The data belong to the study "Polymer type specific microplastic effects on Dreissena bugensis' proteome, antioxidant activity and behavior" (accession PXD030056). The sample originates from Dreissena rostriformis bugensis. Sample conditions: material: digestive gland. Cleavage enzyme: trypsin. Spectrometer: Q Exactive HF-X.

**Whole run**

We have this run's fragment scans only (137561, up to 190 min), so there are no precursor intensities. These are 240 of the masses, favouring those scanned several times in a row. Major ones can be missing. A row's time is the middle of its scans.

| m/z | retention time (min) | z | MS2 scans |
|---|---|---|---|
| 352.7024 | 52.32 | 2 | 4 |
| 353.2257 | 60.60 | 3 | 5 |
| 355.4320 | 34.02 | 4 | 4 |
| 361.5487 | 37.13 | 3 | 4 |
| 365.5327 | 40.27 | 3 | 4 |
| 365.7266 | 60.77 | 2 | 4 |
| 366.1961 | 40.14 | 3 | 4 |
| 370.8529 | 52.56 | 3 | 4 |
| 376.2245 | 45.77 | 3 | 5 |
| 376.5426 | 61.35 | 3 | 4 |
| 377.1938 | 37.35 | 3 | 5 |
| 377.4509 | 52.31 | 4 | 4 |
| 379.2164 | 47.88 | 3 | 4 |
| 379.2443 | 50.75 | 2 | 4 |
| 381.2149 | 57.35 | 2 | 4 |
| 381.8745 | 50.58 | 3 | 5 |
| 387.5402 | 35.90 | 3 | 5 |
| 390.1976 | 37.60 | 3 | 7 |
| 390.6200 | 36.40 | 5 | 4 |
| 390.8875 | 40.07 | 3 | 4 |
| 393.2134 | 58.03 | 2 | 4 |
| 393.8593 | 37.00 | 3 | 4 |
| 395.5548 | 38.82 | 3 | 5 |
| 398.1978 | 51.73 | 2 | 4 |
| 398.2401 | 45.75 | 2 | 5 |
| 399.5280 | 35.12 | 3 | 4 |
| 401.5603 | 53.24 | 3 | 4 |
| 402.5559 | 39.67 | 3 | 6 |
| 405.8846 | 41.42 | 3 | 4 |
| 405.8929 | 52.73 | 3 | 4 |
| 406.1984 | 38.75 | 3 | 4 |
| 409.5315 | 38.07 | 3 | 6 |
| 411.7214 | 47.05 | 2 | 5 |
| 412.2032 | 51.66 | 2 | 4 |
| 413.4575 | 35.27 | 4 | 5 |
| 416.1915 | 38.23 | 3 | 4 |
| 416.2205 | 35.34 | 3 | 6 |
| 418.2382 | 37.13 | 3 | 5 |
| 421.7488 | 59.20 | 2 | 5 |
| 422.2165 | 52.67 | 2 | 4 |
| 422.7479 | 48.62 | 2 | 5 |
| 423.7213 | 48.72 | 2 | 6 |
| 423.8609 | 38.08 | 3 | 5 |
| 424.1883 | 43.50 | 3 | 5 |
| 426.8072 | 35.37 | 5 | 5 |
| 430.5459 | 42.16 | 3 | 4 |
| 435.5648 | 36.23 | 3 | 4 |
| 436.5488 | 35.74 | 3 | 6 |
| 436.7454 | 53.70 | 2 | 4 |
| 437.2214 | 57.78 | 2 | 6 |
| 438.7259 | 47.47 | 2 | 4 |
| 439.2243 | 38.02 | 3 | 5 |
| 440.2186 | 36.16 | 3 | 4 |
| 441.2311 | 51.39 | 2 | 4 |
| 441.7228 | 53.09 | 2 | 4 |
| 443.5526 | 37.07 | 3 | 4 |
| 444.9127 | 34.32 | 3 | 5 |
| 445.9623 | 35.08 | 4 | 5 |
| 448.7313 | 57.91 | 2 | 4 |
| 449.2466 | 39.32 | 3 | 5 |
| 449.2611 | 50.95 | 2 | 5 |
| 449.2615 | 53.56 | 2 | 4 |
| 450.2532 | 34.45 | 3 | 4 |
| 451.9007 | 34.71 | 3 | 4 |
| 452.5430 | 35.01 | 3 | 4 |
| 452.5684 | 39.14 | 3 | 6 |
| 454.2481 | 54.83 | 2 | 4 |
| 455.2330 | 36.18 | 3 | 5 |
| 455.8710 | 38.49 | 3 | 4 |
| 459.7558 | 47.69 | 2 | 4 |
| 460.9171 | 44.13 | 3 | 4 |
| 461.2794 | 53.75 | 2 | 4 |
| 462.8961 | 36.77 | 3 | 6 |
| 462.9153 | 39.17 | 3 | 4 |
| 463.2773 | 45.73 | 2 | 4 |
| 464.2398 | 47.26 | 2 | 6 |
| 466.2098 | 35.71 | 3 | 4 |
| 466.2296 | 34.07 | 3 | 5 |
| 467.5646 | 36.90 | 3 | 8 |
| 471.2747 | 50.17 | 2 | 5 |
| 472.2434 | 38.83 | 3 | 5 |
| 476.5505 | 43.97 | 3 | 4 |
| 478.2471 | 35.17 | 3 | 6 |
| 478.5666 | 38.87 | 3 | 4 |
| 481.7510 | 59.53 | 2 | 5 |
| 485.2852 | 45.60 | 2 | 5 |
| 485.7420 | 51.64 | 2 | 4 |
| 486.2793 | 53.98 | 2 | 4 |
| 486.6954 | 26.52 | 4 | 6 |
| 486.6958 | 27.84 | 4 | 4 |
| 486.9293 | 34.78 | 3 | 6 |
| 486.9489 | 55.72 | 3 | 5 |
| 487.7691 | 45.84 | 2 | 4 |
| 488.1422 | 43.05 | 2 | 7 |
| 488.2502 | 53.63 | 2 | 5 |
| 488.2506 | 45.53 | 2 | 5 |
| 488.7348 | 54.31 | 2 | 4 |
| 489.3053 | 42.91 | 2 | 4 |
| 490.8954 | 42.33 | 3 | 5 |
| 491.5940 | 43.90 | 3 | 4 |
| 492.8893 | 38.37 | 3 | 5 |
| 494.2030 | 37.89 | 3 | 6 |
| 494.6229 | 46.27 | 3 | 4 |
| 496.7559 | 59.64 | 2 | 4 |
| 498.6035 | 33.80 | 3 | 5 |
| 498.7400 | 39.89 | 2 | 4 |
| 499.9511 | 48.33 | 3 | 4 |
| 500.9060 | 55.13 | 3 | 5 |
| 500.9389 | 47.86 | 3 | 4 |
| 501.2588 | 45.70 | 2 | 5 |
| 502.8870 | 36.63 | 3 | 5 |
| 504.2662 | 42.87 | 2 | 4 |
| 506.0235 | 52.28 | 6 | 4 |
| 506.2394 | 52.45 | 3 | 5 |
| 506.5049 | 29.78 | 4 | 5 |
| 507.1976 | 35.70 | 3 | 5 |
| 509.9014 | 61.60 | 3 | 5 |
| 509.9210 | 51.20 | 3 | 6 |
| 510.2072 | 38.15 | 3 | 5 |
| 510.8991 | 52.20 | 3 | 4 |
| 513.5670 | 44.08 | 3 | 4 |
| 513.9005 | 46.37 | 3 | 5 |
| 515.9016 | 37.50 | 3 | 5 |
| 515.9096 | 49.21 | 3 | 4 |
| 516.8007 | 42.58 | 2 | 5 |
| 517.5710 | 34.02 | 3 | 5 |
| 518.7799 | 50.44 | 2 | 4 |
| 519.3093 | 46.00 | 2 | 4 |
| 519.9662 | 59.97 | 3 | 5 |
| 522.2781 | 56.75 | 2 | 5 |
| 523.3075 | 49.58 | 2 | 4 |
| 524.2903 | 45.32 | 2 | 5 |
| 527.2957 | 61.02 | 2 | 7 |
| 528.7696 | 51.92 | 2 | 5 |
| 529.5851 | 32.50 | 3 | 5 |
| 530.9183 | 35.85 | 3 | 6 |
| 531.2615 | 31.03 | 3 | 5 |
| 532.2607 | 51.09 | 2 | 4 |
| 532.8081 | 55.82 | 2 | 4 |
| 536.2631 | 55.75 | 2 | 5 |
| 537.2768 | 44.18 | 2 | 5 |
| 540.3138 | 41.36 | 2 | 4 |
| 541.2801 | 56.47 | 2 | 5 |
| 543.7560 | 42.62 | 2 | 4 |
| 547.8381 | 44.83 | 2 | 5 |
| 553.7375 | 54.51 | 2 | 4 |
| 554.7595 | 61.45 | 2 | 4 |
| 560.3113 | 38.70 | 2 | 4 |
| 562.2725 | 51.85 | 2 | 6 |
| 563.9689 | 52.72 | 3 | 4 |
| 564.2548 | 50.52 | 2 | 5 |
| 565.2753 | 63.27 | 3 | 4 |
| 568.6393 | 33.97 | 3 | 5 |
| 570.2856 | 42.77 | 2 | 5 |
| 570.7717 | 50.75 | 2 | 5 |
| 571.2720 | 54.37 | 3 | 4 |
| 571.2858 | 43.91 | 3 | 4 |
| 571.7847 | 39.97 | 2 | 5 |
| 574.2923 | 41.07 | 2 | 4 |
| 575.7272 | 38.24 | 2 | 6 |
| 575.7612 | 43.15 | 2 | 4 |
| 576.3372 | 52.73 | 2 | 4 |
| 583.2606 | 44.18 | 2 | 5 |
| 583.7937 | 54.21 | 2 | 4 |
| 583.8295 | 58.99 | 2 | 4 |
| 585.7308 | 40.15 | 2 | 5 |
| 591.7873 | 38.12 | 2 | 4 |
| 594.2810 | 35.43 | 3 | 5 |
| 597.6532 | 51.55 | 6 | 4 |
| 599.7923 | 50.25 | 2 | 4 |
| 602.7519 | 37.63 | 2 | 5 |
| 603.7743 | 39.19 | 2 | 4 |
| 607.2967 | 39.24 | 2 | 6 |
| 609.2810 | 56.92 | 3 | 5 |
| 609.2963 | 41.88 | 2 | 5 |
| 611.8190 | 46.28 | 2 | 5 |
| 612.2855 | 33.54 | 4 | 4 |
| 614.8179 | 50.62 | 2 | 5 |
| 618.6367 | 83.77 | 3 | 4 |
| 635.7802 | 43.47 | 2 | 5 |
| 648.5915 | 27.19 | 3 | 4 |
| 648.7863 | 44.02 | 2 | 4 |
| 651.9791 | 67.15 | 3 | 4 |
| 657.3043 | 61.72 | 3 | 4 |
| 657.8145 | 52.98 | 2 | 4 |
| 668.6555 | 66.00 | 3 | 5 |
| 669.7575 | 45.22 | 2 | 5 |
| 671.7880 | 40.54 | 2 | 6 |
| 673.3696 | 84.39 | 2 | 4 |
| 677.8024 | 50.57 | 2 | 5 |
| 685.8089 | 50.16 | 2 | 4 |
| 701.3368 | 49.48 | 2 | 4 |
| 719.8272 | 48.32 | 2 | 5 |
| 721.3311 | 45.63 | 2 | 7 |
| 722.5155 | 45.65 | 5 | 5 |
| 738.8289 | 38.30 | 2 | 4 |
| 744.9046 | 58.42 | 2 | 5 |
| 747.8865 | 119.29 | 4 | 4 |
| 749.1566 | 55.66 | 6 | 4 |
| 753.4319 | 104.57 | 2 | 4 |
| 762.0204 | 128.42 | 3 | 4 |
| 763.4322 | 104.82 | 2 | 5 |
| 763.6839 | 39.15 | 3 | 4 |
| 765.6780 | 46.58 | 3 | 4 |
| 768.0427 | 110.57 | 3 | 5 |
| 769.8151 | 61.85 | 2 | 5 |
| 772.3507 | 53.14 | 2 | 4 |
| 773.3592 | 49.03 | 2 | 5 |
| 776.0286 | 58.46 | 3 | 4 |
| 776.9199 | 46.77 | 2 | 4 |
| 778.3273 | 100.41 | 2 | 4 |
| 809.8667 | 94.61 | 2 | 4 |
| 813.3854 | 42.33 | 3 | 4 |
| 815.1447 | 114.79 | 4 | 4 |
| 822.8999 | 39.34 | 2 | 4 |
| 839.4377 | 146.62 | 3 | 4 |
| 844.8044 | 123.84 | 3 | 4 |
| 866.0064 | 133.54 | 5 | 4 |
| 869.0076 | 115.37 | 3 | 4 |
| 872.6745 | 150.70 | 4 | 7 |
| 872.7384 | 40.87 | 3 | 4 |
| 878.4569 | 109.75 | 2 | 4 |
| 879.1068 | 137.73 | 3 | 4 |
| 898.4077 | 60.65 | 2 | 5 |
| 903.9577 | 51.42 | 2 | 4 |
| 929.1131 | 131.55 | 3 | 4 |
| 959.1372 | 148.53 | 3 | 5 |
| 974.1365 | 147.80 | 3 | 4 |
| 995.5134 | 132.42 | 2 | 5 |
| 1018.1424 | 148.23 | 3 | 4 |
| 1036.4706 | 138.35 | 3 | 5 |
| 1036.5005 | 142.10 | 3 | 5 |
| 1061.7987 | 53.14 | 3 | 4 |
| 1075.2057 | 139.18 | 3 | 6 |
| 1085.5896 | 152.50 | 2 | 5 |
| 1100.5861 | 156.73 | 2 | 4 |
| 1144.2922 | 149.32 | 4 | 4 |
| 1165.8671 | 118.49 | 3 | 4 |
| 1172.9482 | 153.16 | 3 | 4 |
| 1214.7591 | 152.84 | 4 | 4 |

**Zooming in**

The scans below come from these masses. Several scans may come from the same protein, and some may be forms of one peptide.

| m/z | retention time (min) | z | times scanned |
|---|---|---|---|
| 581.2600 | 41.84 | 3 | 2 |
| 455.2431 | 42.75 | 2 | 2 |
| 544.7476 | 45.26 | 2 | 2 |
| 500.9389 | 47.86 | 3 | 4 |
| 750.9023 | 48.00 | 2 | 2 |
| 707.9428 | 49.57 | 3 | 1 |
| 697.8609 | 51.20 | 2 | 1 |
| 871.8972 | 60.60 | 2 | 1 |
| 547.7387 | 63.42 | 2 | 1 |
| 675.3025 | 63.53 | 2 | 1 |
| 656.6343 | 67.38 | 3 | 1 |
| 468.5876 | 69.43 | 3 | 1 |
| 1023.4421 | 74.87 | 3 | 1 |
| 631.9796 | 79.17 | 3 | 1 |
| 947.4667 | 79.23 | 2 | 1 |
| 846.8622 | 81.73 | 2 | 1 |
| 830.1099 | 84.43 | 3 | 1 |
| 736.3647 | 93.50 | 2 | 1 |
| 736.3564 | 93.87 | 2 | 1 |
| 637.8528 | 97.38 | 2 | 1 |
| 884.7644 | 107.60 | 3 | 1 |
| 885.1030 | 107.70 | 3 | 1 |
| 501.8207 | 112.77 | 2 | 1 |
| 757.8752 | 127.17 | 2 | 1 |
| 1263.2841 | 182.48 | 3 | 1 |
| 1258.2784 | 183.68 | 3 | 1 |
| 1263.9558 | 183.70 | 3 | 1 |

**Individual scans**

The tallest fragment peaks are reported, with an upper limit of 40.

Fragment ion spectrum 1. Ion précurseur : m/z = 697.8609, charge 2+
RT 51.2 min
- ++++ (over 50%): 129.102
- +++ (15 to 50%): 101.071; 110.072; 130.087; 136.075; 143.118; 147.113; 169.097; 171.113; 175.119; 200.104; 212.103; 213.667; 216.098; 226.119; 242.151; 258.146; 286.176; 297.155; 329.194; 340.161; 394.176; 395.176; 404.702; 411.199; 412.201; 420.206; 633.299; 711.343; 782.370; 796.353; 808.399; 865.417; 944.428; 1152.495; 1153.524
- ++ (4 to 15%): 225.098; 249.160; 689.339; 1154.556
Peak assignments: 129.102 y1-H2O, 711.343 y6, 136.075 Imm-Y, 101.071 Imm-Q, 147.113 y1, 782.370 y7, 1153.524 y10, 130.087 y1-NH3, 420.206 y4, 689.339 precursor-NH3++
Match: KLEEIAYQASDK
Estimated confidence: probable, 90%

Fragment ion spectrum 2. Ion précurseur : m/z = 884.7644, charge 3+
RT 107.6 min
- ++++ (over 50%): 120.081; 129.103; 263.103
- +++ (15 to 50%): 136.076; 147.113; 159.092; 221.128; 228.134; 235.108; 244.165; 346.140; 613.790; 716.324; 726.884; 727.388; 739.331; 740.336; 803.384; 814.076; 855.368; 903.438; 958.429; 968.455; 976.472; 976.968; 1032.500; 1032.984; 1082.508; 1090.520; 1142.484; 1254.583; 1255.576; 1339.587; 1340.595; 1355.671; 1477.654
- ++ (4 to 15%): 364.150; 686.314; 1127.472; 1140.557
Peak assignments: 129.103 y1-H2O, 244.165 y2, 147.113 y1, 159.092 Imm-W, 716.324 y6, 1255.576 y12-H2O, 958.429 y9
Match: GKNEPIAIGGAWSPSLDGANPMEDPK via the M+1 peak
Estimated confidence: possible, 60%

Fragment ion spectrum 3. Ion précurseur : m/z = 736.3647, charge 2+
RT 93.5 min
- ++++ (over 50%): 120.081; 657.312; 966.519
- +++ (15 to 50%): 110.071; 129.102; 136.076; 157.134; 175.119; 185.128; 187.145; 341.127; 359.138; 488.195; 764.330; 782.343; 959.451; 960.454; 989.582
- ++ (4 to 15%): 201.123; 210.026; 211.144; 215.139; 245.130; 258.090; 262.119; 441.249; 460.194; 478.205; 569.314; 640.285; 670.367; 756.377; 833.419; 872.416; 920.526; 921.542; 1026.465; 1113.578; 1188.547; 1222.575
Peak assignments: 966.519 y8, 120.081 Imm-F, 657.312 y5, 341.127 b3-H2O, 359.138 b3, 175.119 y1, 488.195 b4-H2O, 258.090 b2, 640.285 y5-NH3, 211.144 int. PL, 245.130 int. FP, 1113.578 y9, 756.377 y6
Match: C[Carbamidomethyl]PTFPLVPPQC[Carbamidomethyl]R
Estimated confidence: confident, 99%

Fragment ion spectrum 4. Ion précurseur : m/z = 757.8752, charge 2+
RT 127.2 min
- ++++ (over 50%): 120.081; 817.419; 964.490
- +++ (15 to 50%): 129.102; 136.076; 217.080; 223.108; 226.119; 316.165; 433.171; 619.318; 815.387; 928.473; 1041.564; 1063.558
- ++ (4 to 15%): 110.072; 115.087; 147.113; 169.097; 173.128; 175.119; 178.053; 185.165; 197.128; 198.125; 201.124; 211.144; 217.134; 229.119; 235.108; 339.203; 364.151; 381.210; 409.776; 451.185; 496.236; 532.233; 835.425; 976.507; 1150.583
Peak assignments: 817.419 y7, 964.490 y8, 120.081 Imm-F, 433.171 b4-H2O, 217.080 b2, 619.318 y5, 1063.558 y9, 235.108 int. FS, 175.119 y1, 1150.583 y10, 364.151 b3, 451.185 b4
Match: TDFSVFPTPEFAR via the M+1 peak
Estimated confidence: confident, 99%

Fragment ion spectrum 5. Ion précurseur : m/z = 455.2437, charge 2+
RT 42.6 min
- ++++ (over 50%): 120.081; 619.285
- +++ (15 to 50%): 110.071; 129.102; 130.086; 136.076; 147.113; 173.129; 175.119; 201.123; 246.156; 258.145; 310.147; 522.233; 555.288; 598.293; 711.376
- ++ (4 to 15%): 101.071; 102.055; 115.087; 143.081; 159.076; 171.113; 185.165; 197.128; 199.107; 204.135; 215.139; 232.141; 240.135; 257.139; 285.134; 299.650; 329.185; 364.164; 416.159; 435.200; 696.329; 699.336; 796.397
Peak assignments: 598.293 y6, 175.119 y1, 299.650 y6++, 232.141 y2, 699.336 y7, 796.397 y8
Match: IPTPGPDGR
Estimated confidence: probable, 90%

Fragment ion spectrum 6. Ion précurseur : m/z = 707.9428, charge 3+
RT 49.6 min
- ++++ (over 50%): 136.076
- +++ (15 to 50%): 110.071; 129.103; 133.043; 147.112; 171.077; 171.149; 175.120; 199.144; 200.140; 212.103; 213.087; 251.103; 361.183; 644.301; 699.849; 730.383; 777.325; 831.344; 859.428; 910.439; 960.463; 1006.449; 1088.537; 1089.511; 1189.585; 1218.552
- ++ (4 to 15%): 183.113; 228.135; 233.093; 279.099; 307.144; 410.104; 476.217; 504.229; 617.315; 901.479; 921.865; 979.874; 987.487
Peak assignments: 136.076 Imm-Y, 129.103 y1-H2O, 133.043 Imm-C(cam), 147.112 y1, 251.103 a2, 777.325 y12++, 110.071 Imm-H, 307.144 y2, 921.865 y14++, 279.099 b2
Match: YDC[Carbamidomethyl]EC[Carbamidomethyl]LDDHTGRYEC[Carbamidomethyl]K via the M+1 peak
Estimated confidence: probable, 85%

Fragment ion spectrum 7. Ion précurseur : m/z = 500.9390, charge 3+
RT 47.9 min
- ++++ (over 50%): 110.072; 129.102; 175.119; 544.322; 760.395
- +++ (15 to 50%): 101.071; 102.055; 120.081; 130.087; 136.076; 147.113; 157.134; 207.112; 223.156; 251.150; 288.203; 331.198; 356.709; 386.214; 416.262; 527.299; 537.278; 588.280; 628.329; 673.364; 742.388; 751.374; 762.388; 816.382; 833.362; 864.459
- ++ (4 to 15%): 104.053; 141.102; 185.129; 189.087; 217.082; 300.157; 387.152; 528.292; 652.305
Peak assignments: 760.395 y6, 175.119 y1, 544.322 y4, 102.055 Imm-E, 673.364 y5, 628.329 b5, 416.262 y3, 288.203 y2, 101.071 Imm-Q, 527.299 y4-NH3, 742.388 y6-H2O, 387.152 int. QEE
Match: IKQEEISEQQLR
Estimated confidence: confident, 99%

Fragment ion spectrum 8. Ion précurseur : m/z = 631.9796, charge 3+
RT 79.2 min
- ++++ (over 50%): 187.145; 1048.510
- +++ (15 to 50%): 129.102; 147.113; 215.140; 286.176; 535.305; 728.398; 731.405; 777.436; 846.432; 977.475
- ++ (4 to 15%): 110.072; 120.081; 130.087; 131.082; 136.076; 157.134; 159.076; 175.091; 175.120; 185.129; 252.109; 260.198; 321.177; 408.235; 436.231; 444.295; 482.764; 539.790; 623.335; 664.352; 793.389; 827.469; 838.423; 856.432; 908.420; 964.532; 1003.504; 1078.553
Peak assignments: 777.436 y7, 129.102 y1-H2O, 147.113 y1, 535.305 y5, 664.352 y6, 130.087 y1-NH3, 321.177 y3, 159.076 b2, 131.082 a2
Match: GTNDMKEQNVLETLSSK
Estimated confidence: probable, 90%

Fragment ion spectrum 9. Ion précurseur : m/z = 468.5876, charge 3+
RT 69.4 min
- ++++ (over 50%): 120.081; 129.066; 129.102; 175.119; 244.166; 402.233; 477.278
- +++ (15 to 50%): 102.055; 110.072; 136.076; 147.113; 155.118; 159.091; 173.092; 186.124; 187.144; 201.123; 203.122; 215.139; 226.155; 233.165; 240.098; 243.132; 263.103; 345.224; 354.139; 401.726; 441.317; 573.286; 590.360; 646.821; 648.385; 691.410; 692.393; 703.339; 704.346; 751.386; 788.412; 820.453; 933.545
Peak assignments: 175.119 y1, 477.278 y4, 691.410 y6, 820.453 y7, 240.098 b2-H2O, 102.055 a1, 354.139 b3-H2O, 590.360 y5, 933.545 y8, 401.726 y7-H2O++
Match: EQNVLETLSSKR
Estimated confidence: confident, 99%

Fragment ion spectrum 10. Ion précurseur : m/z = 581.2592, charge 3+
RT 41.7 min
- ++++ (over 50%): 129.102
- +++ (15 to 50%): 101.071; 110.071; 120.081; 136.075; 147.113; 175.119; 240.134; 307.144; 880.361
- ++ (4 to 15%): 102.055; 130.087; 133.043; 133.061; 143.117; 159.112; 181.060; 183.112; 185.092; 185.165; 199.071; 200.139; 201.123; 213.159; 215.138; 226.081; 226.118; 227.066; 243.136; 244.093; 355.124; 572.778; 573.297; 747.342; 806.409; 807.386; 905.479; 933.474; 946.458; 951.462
Peak assignments: 129.102 y1-H2O, 147.113 y1, 307.144 y2, 101.071 a1, 880.361 y7, 120.081 Imm-F, 244.093 b2, 130.087 y1-NH3, 227.066 b2-NH3, 133.043 Imm-C(cam), 226.081 b2-H2O, 355.124 b3-NH3
Match: QDQTFNKGC[Carbamidomethyl]DQIC[Carbamidomethyl]K
Estimated confidence: probable, 90%

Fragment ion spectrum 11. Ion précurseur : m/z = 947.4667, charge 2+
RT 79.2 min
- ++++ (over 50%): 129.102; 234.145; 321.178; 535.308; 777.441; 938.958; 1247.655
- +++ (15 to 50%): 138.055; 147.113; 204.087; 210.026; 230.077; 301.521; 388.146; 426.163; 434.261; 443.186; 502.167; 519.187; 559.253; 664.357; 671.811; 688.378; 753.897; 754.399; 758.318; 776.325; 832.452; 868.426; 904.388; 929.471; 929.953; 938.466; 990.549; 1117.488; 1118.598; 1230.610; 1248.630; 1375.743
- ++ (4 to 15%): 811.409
The same neutral mass as scan 8, at another charge and at about the same time. Recurring here: scan 8's y1, y3, y5, y6 and y7.
Peak assignments: 321.178 y3, 1247.655 y11, 535.308 y5, 129.102 y1-H2O, 777.441 y7, 938.958 precursor-NH3++, 234.145 y2, 388.146 b4, 664.357 y6, 434.261 y4, 938.466 precursor-H2O++, 1375.743 y12, 1118.598 y10, 990.549 y9, 754.399 y13++ isotope, 1117.488 b10, 776.325 b7, 753.897 y13++, 688.378 y12++, 147.113 y1, 559.253 b10++, 1230.610 y11-NH3, 230.077 int. ND, 519.187 b5, 758.318 b7-H2O, 904.388 b8, 868.426 y15++, 502.167 b5-NH3, 671.811 b12-NH3++, 811.409 y14++
Match: GTNDMKEQNVLETLSSK
Estimated confidence: confident, 99%

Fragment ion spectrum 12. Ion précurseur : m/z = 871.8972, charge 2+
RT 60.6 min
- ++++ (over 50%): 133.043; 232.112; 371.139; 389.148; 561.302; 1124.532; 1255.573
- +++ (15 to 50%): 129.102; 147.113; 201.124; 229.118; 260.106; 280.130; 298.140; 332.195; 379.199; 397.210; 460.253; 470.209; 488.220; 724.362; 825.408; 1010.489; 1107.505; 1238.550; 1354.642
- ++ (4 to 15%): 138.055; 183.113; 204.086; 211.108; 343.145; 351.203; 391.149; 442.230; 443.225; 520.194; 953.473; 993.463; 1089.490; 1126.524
Peak assignments: 371.139 b3-H2O, 389.148 b3, 133.043 Imm-C(cam), 232.112 int. VC[Carbamidomethyl]-CO, 1124.532 y10, 1255.573 y11, 561.302 y5, 1010.489 y9, 260.106 int. VC[Carbamidomethyl], 825.408 y7, 201.124 a2, 332.195 y3, 724.362 y6, 470.209 b4-H2O, 129.102 y1-H2O, 460.253 y4, 1238.550 y11-NH3, 229.118 b2, 147.113 y1, 488.220 b4, 1354.642 y12, 1107.505 y10-NH3, 443.225 y4-NH3, 211.108 b2-H2O, 391.149 int. C[Carbamidomethyl]VM, 953.473 y8, 993.463 y9-NH3
Match: EVC[Carbamidomethyl]VMNGQTYTQGQK
Estimated confidence: confident, 99%

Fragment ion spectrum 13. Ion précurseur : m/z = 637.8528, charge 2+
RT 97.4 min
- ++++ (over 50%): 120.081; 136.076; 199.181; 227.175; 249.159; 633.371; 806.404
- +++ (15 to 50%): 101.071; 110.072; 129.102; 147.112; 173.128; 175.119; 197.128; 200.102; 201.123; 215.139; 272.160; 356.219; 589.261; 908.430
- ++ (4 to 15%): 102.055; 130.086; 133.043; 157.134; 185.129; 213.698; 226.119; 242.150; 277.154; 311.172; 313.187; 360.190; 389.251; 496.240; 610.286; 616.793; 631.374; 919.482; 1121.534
Peak assignments: 129.102 y1-H2O, 200.102 b2, 147.112 y1, 101.071 Imm-Q, 130.086 y1-NH3, 313.187 b3, 133.043 Imm-C(cam)
Match: AQIMLAVQLC[Carbamidomethyl]K
Estimated confidence: probable, 90%

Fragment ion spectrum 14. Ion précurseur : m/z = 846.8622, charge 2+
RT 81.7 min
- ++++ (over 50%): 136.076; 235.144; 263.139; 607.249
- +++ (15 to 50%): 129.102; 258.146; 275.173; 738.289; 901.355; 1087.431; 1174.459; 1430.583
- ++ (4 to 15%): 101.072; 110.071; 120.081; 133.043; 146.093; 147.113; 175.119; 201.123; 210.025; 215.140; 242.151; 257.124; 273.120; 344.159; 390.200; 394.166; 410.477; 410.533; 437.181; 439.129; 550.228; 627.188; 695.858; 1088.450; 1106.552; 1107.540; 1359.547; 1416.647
Peak assignments: 235.144 a2, 136.076 Imm-Y, 607.249 y5, 263.139 b2, 901.355 y7, 738.289 y6, 129.102 y1-H2O, 1174.459 y9, 1087.431 y8, 258.146 y2-NH3, 1430.583 y12, 275.173 y2, 101.072 Imm-Q, 257.124 int. AGQ, 390.200 y3, 1359.547 y11, 550.228 y4, 437.181 int. SWY, 147.113 y1, 133.043 Imm-C(cam), 273.120 int. GQS, 344.159 int. AGQS
Match: YVAGQSWYMGC[Carbamidomethyl]DQK
Estimated confidence: confident, 99%

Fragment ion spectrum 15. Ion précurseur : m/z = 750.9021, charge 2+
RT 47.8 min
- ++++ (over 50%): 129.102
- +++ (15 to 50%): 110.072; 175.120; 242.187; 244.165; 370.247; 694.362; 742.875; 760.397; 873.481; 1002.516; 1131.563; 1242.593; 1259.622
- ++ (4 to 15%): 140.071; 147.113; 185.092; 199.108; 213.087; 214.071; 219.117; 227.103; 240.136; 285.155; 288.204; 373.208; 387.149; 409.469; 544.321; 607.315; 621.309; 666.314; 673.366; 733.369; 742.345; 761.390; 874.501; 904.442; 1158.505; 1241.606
The same neutral mass as scan 7, at another charge and at about the same time. Recurring here: that scan's y1, y2, y4, y5 and y6.
Peak assignments: 760.397 y6, 1259.622 y10, 1131.563 y9, 694.362 y11++, 1002.516 y8, 1242.593 y10-NH3, 873.481 y7, 242.187 b2, 175.120 y1, 370.247 b3, 621.309 y10-H2O++, 544.321 y4, 607.315 b10++, 1241.606 y10-H2O, 387.149 int. QEE, 673.366 y5, 288.204 y2
Match: IKQEEISEQQLR
Estimated confidence: confident, 99%

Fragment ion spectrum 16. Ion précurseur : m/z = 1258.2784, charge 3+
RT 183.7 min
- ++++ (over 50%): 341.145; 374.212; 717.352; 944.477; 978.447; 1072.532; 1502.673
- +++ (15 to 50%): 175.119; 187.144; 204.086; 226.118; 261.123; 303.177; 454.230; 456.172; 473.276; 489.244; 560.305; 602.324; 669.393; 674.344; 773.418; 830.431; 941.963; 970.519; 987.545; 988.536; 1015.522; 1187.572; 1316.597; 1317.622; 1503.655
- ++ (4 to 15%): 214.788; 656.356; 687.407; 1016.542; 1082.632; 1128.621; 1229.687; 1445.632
Peak assignments: 717.352 y6, 341.145 int. DPQ, 374.212 y3, 1072.532 y10, 1502.673 y14, 944.477 y8, 978.447 y18++, 1187.572 y11, 489.244 y4, 602.324 y5, 226.118 int. PQ, 1316.597 y12, 830.431 y7, 473.276 int. PYLV, 261.123 int. PY, 1015.522 y9, 303.177 y2, 456.172 int. DPQD, 454.230 int. PQDL, 175.119 y1, 987.545 b9, 970.519 b9-NH3, 669.393 b6-H2O, 187.144 a2, 560.305 int. PYLVS, 1082.632 b10-H2O, 1445.632 y13, 687.407 b6, 1229.687 b11
Match: TLPYLVSNVIELLDMDPQDLGEEDGANIDLDAQR via the M+1 peak
Estimated confidence: confident, 98%

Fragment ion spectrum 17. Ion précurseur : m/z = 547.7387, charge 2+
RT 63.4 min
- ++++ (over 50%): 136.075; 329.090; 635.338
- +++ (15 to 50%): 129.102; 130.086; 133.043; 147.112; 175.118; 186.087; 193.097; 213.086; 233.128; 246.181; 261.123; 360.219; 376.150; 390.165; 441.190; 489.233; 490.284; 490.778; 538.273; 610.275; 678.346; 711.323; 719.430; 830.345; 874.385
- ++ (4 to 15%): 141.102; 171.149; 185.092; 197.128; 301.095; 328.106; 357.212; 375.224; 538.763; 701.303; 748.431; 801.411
Peak assignments: 136.075 Imm-Y, 193.097 a2, 711.323 y5, 133.043 Imm-C(cam), 874.385 y6, 610.275 y4, 175.118 y1
Match: GYYTC[Carbamidomethyl]FQR
Estimated confidence: confident, 99%

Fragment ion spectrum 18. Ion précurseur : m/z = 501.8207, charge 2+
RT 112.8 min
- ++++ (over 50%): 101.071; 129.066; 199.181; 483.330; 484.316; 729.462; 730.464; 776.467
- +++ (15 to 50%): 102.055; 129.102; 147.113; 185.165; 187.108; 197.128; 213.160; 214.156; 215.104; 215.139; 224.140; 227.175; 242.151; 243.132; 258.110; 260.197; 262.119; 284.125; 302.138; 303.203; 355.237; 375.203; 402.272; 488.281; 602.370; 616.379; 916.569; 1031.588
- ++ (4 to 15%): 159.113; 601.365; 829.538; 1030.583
Peak assignments: 199.181 a2, 776.467 y7, 147.113 y1, 303.203 y3, 129.102 y1-H2O, 402.272 y4, 375.203 int. INF, 488.281 b4, 227.175 b2, 601.365 b5
Match: LINFLVGVK
Estimated confidence: confident, 99%

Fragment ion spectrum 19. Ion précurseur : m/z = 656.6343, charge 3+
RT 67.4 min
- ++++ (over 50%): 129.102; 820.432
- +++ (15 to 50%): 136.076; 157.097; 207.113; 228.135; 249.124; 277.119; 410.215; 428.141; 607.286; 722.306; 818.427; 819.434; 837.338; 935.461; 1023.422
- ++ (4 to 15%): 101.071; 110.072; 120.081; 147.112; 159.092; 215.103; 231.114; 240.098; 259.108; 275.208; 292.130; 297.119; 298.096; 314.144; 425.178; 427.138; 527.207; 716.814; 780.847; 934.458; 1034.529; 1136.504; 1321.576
Peak assignments: 129.102 a2, 157.097 b2, 136.076 Imm-Y, 1023.422 y8, 837.338 y7, 607.286 y5, 228.135 b3, 722.306 y6, 780.847 y13-NH3++, 275.208 y2, 1136.504 y9, 716.814 y12-NH3++, 159.092 Imm-W, 147.112 y1, 101.071 Imm-Q, 292.130 int. YQ, 1321.576 y11, 314.144 int. QQG
Match: GVAYQQGQIWDDGC[Carbamidomethyl]DKK
Estimated confidence: confident, 99%

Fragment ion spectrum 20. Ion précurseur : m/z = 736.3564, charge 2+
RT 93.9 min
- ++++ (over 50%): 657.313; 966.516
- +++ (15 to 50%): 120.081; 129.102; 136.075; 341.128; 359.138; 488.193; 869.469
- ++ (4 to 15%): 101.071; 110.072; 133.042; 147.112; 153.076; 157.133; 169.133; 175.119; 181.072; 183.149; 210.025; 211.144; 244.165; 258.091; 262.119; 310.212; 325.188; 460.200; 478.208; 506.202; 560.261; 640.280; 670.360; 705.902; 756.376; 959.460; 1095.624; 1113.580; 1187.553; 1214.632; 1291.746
The same precursor as scan 3 and at about the same time. Recurring here: that scan's b2, b3, y1, y5, y6, y8 and y9.
Peak assignments: 966.516 y8, 657.313 y5, 120.081 Imm-F, 341.128 b3-H2O, 359.138 b3, 488.193 b4-H2O, 869.469 y7, 211.144 int. PL, 258.091 b2, 640.280 y5-NH3, 175.119 y1, 756.376 y6, 183.149 int. PL-CO, 133.042 a1, 310.212 int. PLV, 1113.580 y9, 478.208 a4, 506.202 b4, 1214.632 y10, 101.071 Imm-Q, 560.261 y4
Match: C[Carbamidomethyl]PTFPLVPPQC[Carbamidomethyl]R
Estimated confidence: probable, 90%

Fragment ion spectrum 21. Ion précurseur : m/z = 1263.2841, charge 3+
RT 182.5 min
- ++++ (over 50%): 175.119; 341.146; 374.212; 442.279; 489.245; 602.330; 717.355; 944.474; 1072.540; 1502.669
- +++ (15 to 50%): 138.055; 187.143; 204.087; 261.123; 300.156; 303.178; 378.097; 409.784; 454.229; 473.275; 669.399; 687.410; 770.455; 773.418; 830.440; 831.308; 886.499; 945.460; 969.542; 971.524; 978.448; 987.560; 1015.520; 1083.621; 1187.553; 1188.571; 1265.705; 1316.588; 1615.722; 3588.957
Peak assignments: 717.355 y6, 374.212 y3, 1072.540 y10, 1502.669 y14, 602.330 y5, 944.474 y8, 489.245 y4, 341.146 int. DPQ, 175.119 y1, 1187.553 y11, 1316.588 y12, 830.440 y7, 669.399 b6-H2O, 978.448 y18++, 473.275 int. PYLV, 687.410 b6, 300.156 int. LGE, 261.123 int. PY, 454.229 int. PQDL, 969.542 b9-H2O, 187.143 a2, 987.560 b9, 1015.520 y9, 378.097 int. DM[Oxidation]D, 303.178 y2, 1083.621 b10-NH3
Match: TLPYLVSNVIELLDM[Oxidation]DPQDLGEEDGANIDLDAQR
Estimated confidence: probable, 90%

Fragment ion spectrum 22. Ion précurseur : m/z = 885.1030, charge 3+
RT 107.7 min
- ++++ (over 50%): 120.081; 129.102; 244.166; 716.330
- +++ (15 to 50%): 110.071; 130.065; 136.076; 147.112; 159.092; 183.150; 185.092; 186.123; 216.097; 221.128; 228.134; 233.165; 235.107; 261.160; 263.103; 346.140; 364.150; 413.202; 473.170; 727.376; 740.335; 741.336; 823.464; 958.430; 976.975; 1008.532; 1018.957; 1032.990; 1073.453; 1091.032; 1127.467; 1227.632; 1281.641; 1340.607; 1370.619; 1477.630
Peak assignments: 244.166 y2, 129.102 y1-H2O, 716.330 y6, 958.430 y9, 1073.453 y10, 473.170 int. PMED, 159.092 Imm-W, 1370.619 y13, 823.464 b8, 1008.532 b11, 413.202 int. PSLD, 147.112 y1, 1281.641 b13, 228.134 int. IGG, 186.123 b2
Match: GKNEPIAIGGAWSPSLDGANPMEDPK via the M+2 peak
Estimated confidence: probable, 90%

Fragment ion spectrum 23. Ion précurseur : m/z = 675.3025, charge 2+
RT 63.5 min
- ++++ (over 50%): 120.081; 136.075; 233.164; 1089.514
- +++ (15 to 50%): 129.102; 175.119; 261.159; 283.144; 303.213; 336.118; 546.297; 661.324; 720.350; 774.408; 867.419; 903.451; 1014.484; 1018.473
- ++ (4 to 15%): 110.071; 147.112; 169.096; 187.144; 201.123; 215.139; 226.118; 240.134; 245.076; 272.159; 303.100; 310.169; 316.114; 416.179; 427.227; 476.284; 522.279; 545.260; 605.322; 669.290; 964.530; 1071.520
Peak assignments: no assignments
Match: unidentified
Seems to contain ions of: FIADELDQDKR (2+, m/z 675.34): 175.119 y1, 261.159 b2, 303.213 y2, 546.297 y4, 661.324 y5, 774.408 y6, 903.451 y7, 1018.473 y8, 1089.514 y9

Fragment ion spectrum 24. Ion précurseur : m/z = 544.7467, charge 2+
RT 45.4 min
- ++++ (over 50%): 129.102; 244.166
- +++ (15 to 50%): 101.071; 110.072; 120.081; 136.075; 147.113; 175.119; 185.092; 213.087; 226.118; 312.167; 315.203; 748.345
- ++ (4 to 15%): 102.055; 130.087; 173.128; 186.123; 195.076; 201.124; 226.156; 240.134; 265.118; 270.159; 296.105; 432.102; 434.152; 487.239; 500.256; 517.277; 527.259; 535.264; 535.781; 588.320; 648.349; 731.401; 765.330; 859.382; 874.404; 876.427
Peak assignments: 129.102 y1-H2O, 244.166 y2, 147.113 y1, 185.092 a2, 748.345 y6, 101.071 Imm-Q, 315.203 y3, 213.087 b2, 226.156 y2-H2O, 487.239 y8++, 130.087 y1-NH3, 859.382 y7-NH3, 588.320 y5, 195.076 b2-H2O, 434.152 int. C[Carbamidomethyl]C[Carbamidomethyl]L
Match: DPQC[Carbamidomethyl]C[Carbamidomethyl]LAPK
Estimated confidence: confident, 99%

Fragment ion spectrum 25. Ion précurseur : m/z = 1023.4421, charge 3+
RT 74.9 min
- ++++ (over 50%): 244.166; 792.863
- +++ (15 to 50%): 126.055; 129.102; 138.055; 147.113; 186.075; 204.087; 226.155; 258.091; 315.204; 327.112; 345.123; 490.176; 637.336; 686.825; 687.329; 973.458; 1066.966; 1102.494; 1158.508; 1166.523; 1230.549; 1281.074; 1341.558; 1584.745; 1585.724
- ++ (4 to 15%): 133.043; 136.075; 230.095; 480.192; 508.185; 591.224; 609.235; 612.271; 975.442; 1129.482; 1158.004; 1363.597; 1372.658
Relative to scan 24, the neutral mass is about 1979.83 Da heavier. Recurring here: scan 24's y1, y2 and y3.
Peak assignments: 244.166 y2, 792.863 y13++, 345.123 b3, 973.458 y8, 327.112 b3-H2O, 1102.494 y19++, 687.329 y11++ isotope, 315.204 y3, 686.825 y11++, 258.091 b2, 490.176 b4-H2O, 1066.966 y18++, 1281.074 y22++, 1584.745 y13, 226.155 y2-H2O, 1158.508 y20-NH3++ isotope, 1166.523 y20++, 129.102 y1-H2O, 147.113 y1, 1230.549 y21++, 133.043 a1, 480.192 a4, 1372.658 y11, 136.075 Imm-Y, 508.185 b4, 230.095 a2, 609.235 b5, 591.224 b5-H2O, 612.271 int. PDQRD, 1158.004 y20-NH3++
Match: C[Carbamidomethyl]PSYTQQAGC[Carbamidomethyl]TMVPDQRDPQC[Carbamidomethyl]C[Carbamidomethyl]LAPK
Estimated confidence: confident, 99%

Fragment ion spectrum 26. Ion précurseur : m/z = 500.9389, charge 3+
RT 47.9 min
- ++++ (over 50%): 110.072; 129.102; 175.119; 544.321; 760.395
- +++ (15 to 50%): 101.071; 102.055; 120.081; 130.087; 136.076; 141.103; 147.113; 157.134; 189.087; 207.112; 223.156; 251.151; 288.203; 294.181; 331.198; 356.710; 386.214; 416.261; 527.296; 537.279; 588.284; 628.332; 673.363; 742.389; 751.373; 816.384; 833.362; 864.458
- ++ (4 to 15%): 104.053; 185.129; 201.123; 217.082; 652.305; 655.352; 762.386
Same precursor as scan 7 and at about the same time. Recurring here: scan 7's b5, y1, y2, y3, y4, y5 and y6.
Peak assignments: 760.395 y6, 175.119 y1, 544.321 y4, 102.055 Imm-E, 673.363 y5, 288.203 y2, 416.261 y3, 628.332 b5, 101.071 Imm-Q, 527.296 y4-NH3, 742.389 y6-H2O, 655.352 y5-H2O
Match: IKQEEISEQQLR
Estimated confidence: confident, 99%

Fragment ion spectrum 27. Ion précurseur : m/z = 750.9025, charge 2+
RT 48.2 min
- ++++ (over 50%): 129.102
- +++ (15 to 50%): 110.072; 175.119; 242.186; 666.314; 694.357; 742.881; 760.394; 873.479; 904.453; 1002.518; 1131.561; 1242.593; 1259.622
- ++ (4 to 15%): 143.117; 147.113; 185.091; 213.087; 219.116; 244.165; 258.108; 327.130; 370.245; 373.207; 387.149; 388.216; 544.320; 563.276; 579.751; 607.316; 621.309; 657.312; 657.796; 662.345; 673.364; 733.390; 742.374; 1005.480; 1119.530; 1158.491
Same precursor as scan 15 and at about the same time. The peaks in common include scan 15's y4, y5, y6, y7, y8, y9, y10 and y11++.
Peak assignments: 1259.622 y10, 760.394 y6, 1131.561 y9, 873.479 y7, 1002.518 y8, 242.186 b2, 1242.593 y10-NH3, 694.357 y11++, 175.119 y1, 370.245 b3, 544.320 y4, 621.309 y10-H2O++, 673.364 y5, 387.149 int. QEE, 258.108 int. QE
Match: IKQEEISEQQLR
Estimated confidence: confident, 99%

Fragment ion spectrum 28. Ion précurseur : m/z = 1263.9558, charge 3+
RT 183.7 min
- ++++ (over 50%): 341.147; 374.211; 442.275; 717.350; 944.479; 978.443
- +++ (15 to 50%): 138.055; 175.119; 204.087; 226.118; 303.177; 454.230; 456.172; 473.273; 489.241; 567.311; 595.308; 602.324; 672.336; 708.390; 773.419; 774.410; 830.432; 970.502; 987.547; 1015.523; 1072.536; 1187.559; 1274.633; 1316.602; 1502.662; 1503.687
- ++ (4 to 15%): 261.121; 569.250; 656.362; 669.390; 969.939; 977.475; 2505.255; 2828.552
Peak assignments: 717.350 y6, 341.147 int. DPQ, 374.211 y3, 944.479 y8, 978.443 y18++, 602.324 y5, 1502.662 y14, 489.241 y4, 1187.559 y11, 175.119 y1, 1072.536 y10, 303.177 y2, 473.273 int. PYLV, 1316.602 y12, 987.547 b9, 830.432 y7, 226.118 int. PQ, 454.230 int. PQDL, 456.172 int. DPQD, 1015.523 y9, 669.390 b6-H2O, 261.121 int. PY, 969.939 y18-NH3++
Match: TLPYLVSNVIELLDM[Oxidation]DPQDLGEEDGANIDLDAQR via the M+2 peak
Estimated confidence: probable, 90%

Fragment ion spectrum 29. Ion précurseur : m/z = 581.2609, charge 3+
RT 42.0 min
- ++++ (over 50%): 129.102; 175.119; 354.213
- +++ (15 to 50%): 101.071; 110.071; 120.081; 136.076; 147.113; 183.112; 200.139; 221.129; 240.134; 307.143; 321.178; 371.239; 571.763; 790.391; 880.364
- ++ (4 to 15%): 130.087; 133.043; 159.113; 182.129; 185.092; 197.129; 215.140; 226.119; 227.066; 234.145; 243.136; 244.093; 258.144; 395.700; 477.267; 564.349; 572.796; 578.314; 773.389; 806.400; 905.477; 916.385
The same precursor as scan 10 and at about the same time. Recurring here: scan 10's b2, y1, y2 and y7.
Peak assignments: 129.102 y1-H2O, 147.113 y1, 307.143 y2, 101.071 a1, 120.081 Imm-F, 880.364 y7, 130.087 y1-NH3, 244.093 b2, 133.043 Imm-C(cam), 227.066 b2-NH3
Match: QDQTFNKGC[Carbamidomethyl]DQIC[Carbamidomethyl]K
Estimated confidence: probable, 90%

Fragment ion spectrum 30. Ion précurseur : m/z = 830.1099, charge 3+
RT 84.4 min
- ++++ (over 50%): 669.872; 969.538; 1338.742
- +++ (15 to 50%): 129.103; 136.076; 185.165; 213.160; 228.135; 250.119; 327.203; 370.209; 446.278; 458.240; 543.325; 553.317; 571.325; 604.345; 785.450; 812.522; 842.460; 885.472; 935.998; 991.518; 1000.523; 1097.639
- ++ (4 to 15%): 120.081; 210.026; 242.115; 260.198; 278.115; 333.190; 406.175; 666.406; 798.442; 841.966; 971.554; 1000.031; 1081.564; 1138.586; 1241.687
Peak assignments: 969.538 y9, 1338.742 y13, 669.872 y13++, 185.165 a2, 935.998 y19++, 213.160 b2, 370.209 int. PGSK, 327.203 b3, 885.472 y18++, 991.518 y20-NH3++, 250.119 int. NY-CO, 136.076 Imm-Y, 785.450 y7, 228.135 int. LN, 1097.639 y10, 798.442 y16++, 333.190 y3, 1138.586 y22++, 1241.687 y12, 406.175 int. NYQ, 841.966 y17++, 1000.031 y20++, 242.115 int. PGS, 1081.564 y21++, 278.115 int. NY
Match: VLNYQTSSGSLPGSKPSPLLETGR
Estimated confidence: confident, 99%

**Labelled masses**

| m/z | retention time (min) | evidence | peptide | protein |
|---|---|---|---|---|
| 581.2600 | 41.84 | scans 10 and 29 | QDQTFNKGC[Carbamidomethyl]DQIC[Carbamidomethyl]K | VWFC domain-containing protein (A0A9D4E237) |
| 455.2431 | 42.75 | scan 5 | IPTPGPDGR | VWFC domain-containing protein (A0A9D4E237) |
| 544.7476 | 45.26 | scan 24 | DPQC[Carbamidomethyl]C[Carbamidomethyl]LAPK | VWFC domain-containing protein (A0A9D4E237) |
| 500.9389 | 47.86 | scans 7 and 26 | IKQEEISEQQLR | Dynein associated protein domain-containing protein (A0A9D4LER7) |
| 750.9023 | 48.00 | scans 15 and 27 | IKQEEISEQQLR | Dynein associated protein domain-containing protein (A0A9D4LER7) |
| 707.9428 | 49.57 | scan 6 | YDC[Carbamidomethyl]EC[Carbamidomethyl]LDDHTGRYEC[Carbamidomethyl]K via the M+1 peak | VWFC domain-containing protein (A0A9D4E237) |
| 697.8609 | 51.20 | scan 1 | KLEEIAYQASDK | Dynein associated protein domain-containing protein (A0A9D4LER7) |
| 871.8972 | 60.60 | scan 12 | EVC[Carbamidomethyl]VMNGQTYTQGQK | VWFC domain-containing protein (A0A9D4E237) |
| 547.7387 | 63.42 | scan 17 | GYYTC[Carbamidomethyl]FQR | VWFC domain-containing protein (A0A9D4E237) |
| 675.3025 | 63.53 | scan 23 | not assigned | - |
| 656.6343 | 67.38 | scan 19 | GVAYQQGQIWDDGC[Carbamidomethyl]DKK | VWFC domain-containing protein (A0A9D4E237) |
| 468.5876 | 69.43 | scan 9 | EQNVLETLSSKR | T-complex protein 1 subunit epsilon (A0A9D3YRZ6) |
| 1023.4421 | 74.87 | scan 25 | C[Carbamidomethyl]PSYTQQAGC[Carbamidomethyl]TMVPDQRDPQC[Carbamidomethyl]C[Carbamidomethyl]LAPK | VWFC domain-containing protein (A0A9D4E237) |
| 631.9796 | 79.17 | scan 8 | GTNDMKEQNVLETLSSK | T-complex protein 1 subunit epsilon (A0A9D3YRZ6) |
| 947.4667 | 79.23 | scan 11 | GTNDMKEQNVLETLSSK | T-complex protein 1 subunit epsilon (A0A9D3YRZ6) |
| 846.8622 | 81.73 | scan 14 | YVAGQSWYMGC[Carbamidomethyl]DQK | VWFC domain-containing protein (A0A9D4E237) |
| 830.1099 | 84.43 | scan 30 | VLNYQTSSGSLPGSKPSPLLETGR | DBC1/CARP1 catalytically inactive NUDIX hydrolase domain-containing protein (A0A9D4RBN5) |
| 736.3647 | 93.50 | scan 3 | C[Carbamidomethyl]PTFPLVPPQC[Carbamidomethyl]R | VWFC domain-containing protein (A0A9D4E237) |
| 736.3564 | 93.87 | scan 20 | C[Carbamidomethyl]PTFPLVPPQC[Carbamidomethyl]R | VWFC domain-containing protein (A0A9D4E237) |
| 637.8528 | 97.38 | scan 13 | AQIMLAVQLC[Carbamidomethyl]K | T-complex protein 1 subunit epsilon (A0A9D3YRZ6) |
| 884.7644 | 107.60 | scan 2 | GKNEPIAIGGAWSPSLDGANPMEDPK via the M+1 peak (uncertain) | DBC1/CARP1 catalytically inactive NUDIX hydrolase domain-containing protein (A0A9D4RBN5), if the peptide is right |
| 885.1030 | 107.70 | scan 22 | GKNEPIAIGGAWSPSLDGANPMEDPK via the M+2 peak | DBC1/CARP1 catalytically inactive NUDIX hydrolase domain-containing protein (A0A9D4RBN5) |
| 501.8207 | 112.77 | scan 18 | LINFLVGVK | DBC1/CARP1 catalytically inactive NUDIX hydrolase domain-containing protein (A0A9D4RBN5) |
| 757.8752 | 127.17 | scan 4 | TDFSVFPTPEFAR via the M+1 peak | Dynein associated protein domain-containing protein (A0A9D4LER7) |
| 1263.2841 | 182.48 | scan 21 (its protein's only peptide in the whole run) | TLPYLVSNVIELLDM[Oxidation]DPQDLGEEDGANIDLDAQR | Uncharacterized protein (A0A9D4QMX9) (rests on one peptide) |
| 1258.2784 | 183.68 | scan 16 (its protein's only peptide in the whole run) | TLPYLVSNVIELLDMDPQDLGEEDGANIDLDAQR via the M+1 peak | Uncharacterized protein (A0A9D4QMX9) (rests on one peptide) |
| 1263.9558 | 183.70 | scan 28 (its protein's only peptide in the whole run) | TLPYLVSNVIELLDM[Oxidation]DPQDLGEEDGANIDLDAQR via the M+2 peak | Uncharacterized protein (A0A9D4QMX9) (rests on one peptide) |

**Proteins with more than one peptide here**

- Scans 1, 4, 7, 15, 26 and 27: 3 peptides of Dynein associated protein domain-containing protein (DPMN_098472, A0A9D4LER7, Dreissena polymorpha). These scans cover residues 236-247, 334-345 and 600-612 of its 660 residues.
- Scans 3, 5, 6, 10, 12, 14, 17, 19, 20, 24, 25 and 29: 10 peptides of VWFC domain-containing protein (DPMN_173125, A0A9D4E237, Dreissena polymorpha). These scans cover residues 321-329, 1040-1055, 1139-1152, 1282-1293, 1342-1358, 1538-1552, 1577-1602, 1738-1751 and 2178-2185 of its 2303 residues.
- Scans 8, 9, 11 and 13: 3 peptides of T-complex protein 1 subunit epsilon (DPMN_078867, A0A9D3YRZ6, Dreissena polymorpha). These scans cover residues 497-525 of its 541 residues.
- Scans 18, 22 and 30: 3 peptides of DBC1/CARP1 catalytically inactive NUDIX hydrolase domain-containing protein (DPMN_025438, A0A9D4RBN5, Dreissena polymorpha). These scans cover residues 171-194 and 407-441 of its 544 residues. Scan 2 may belong here too.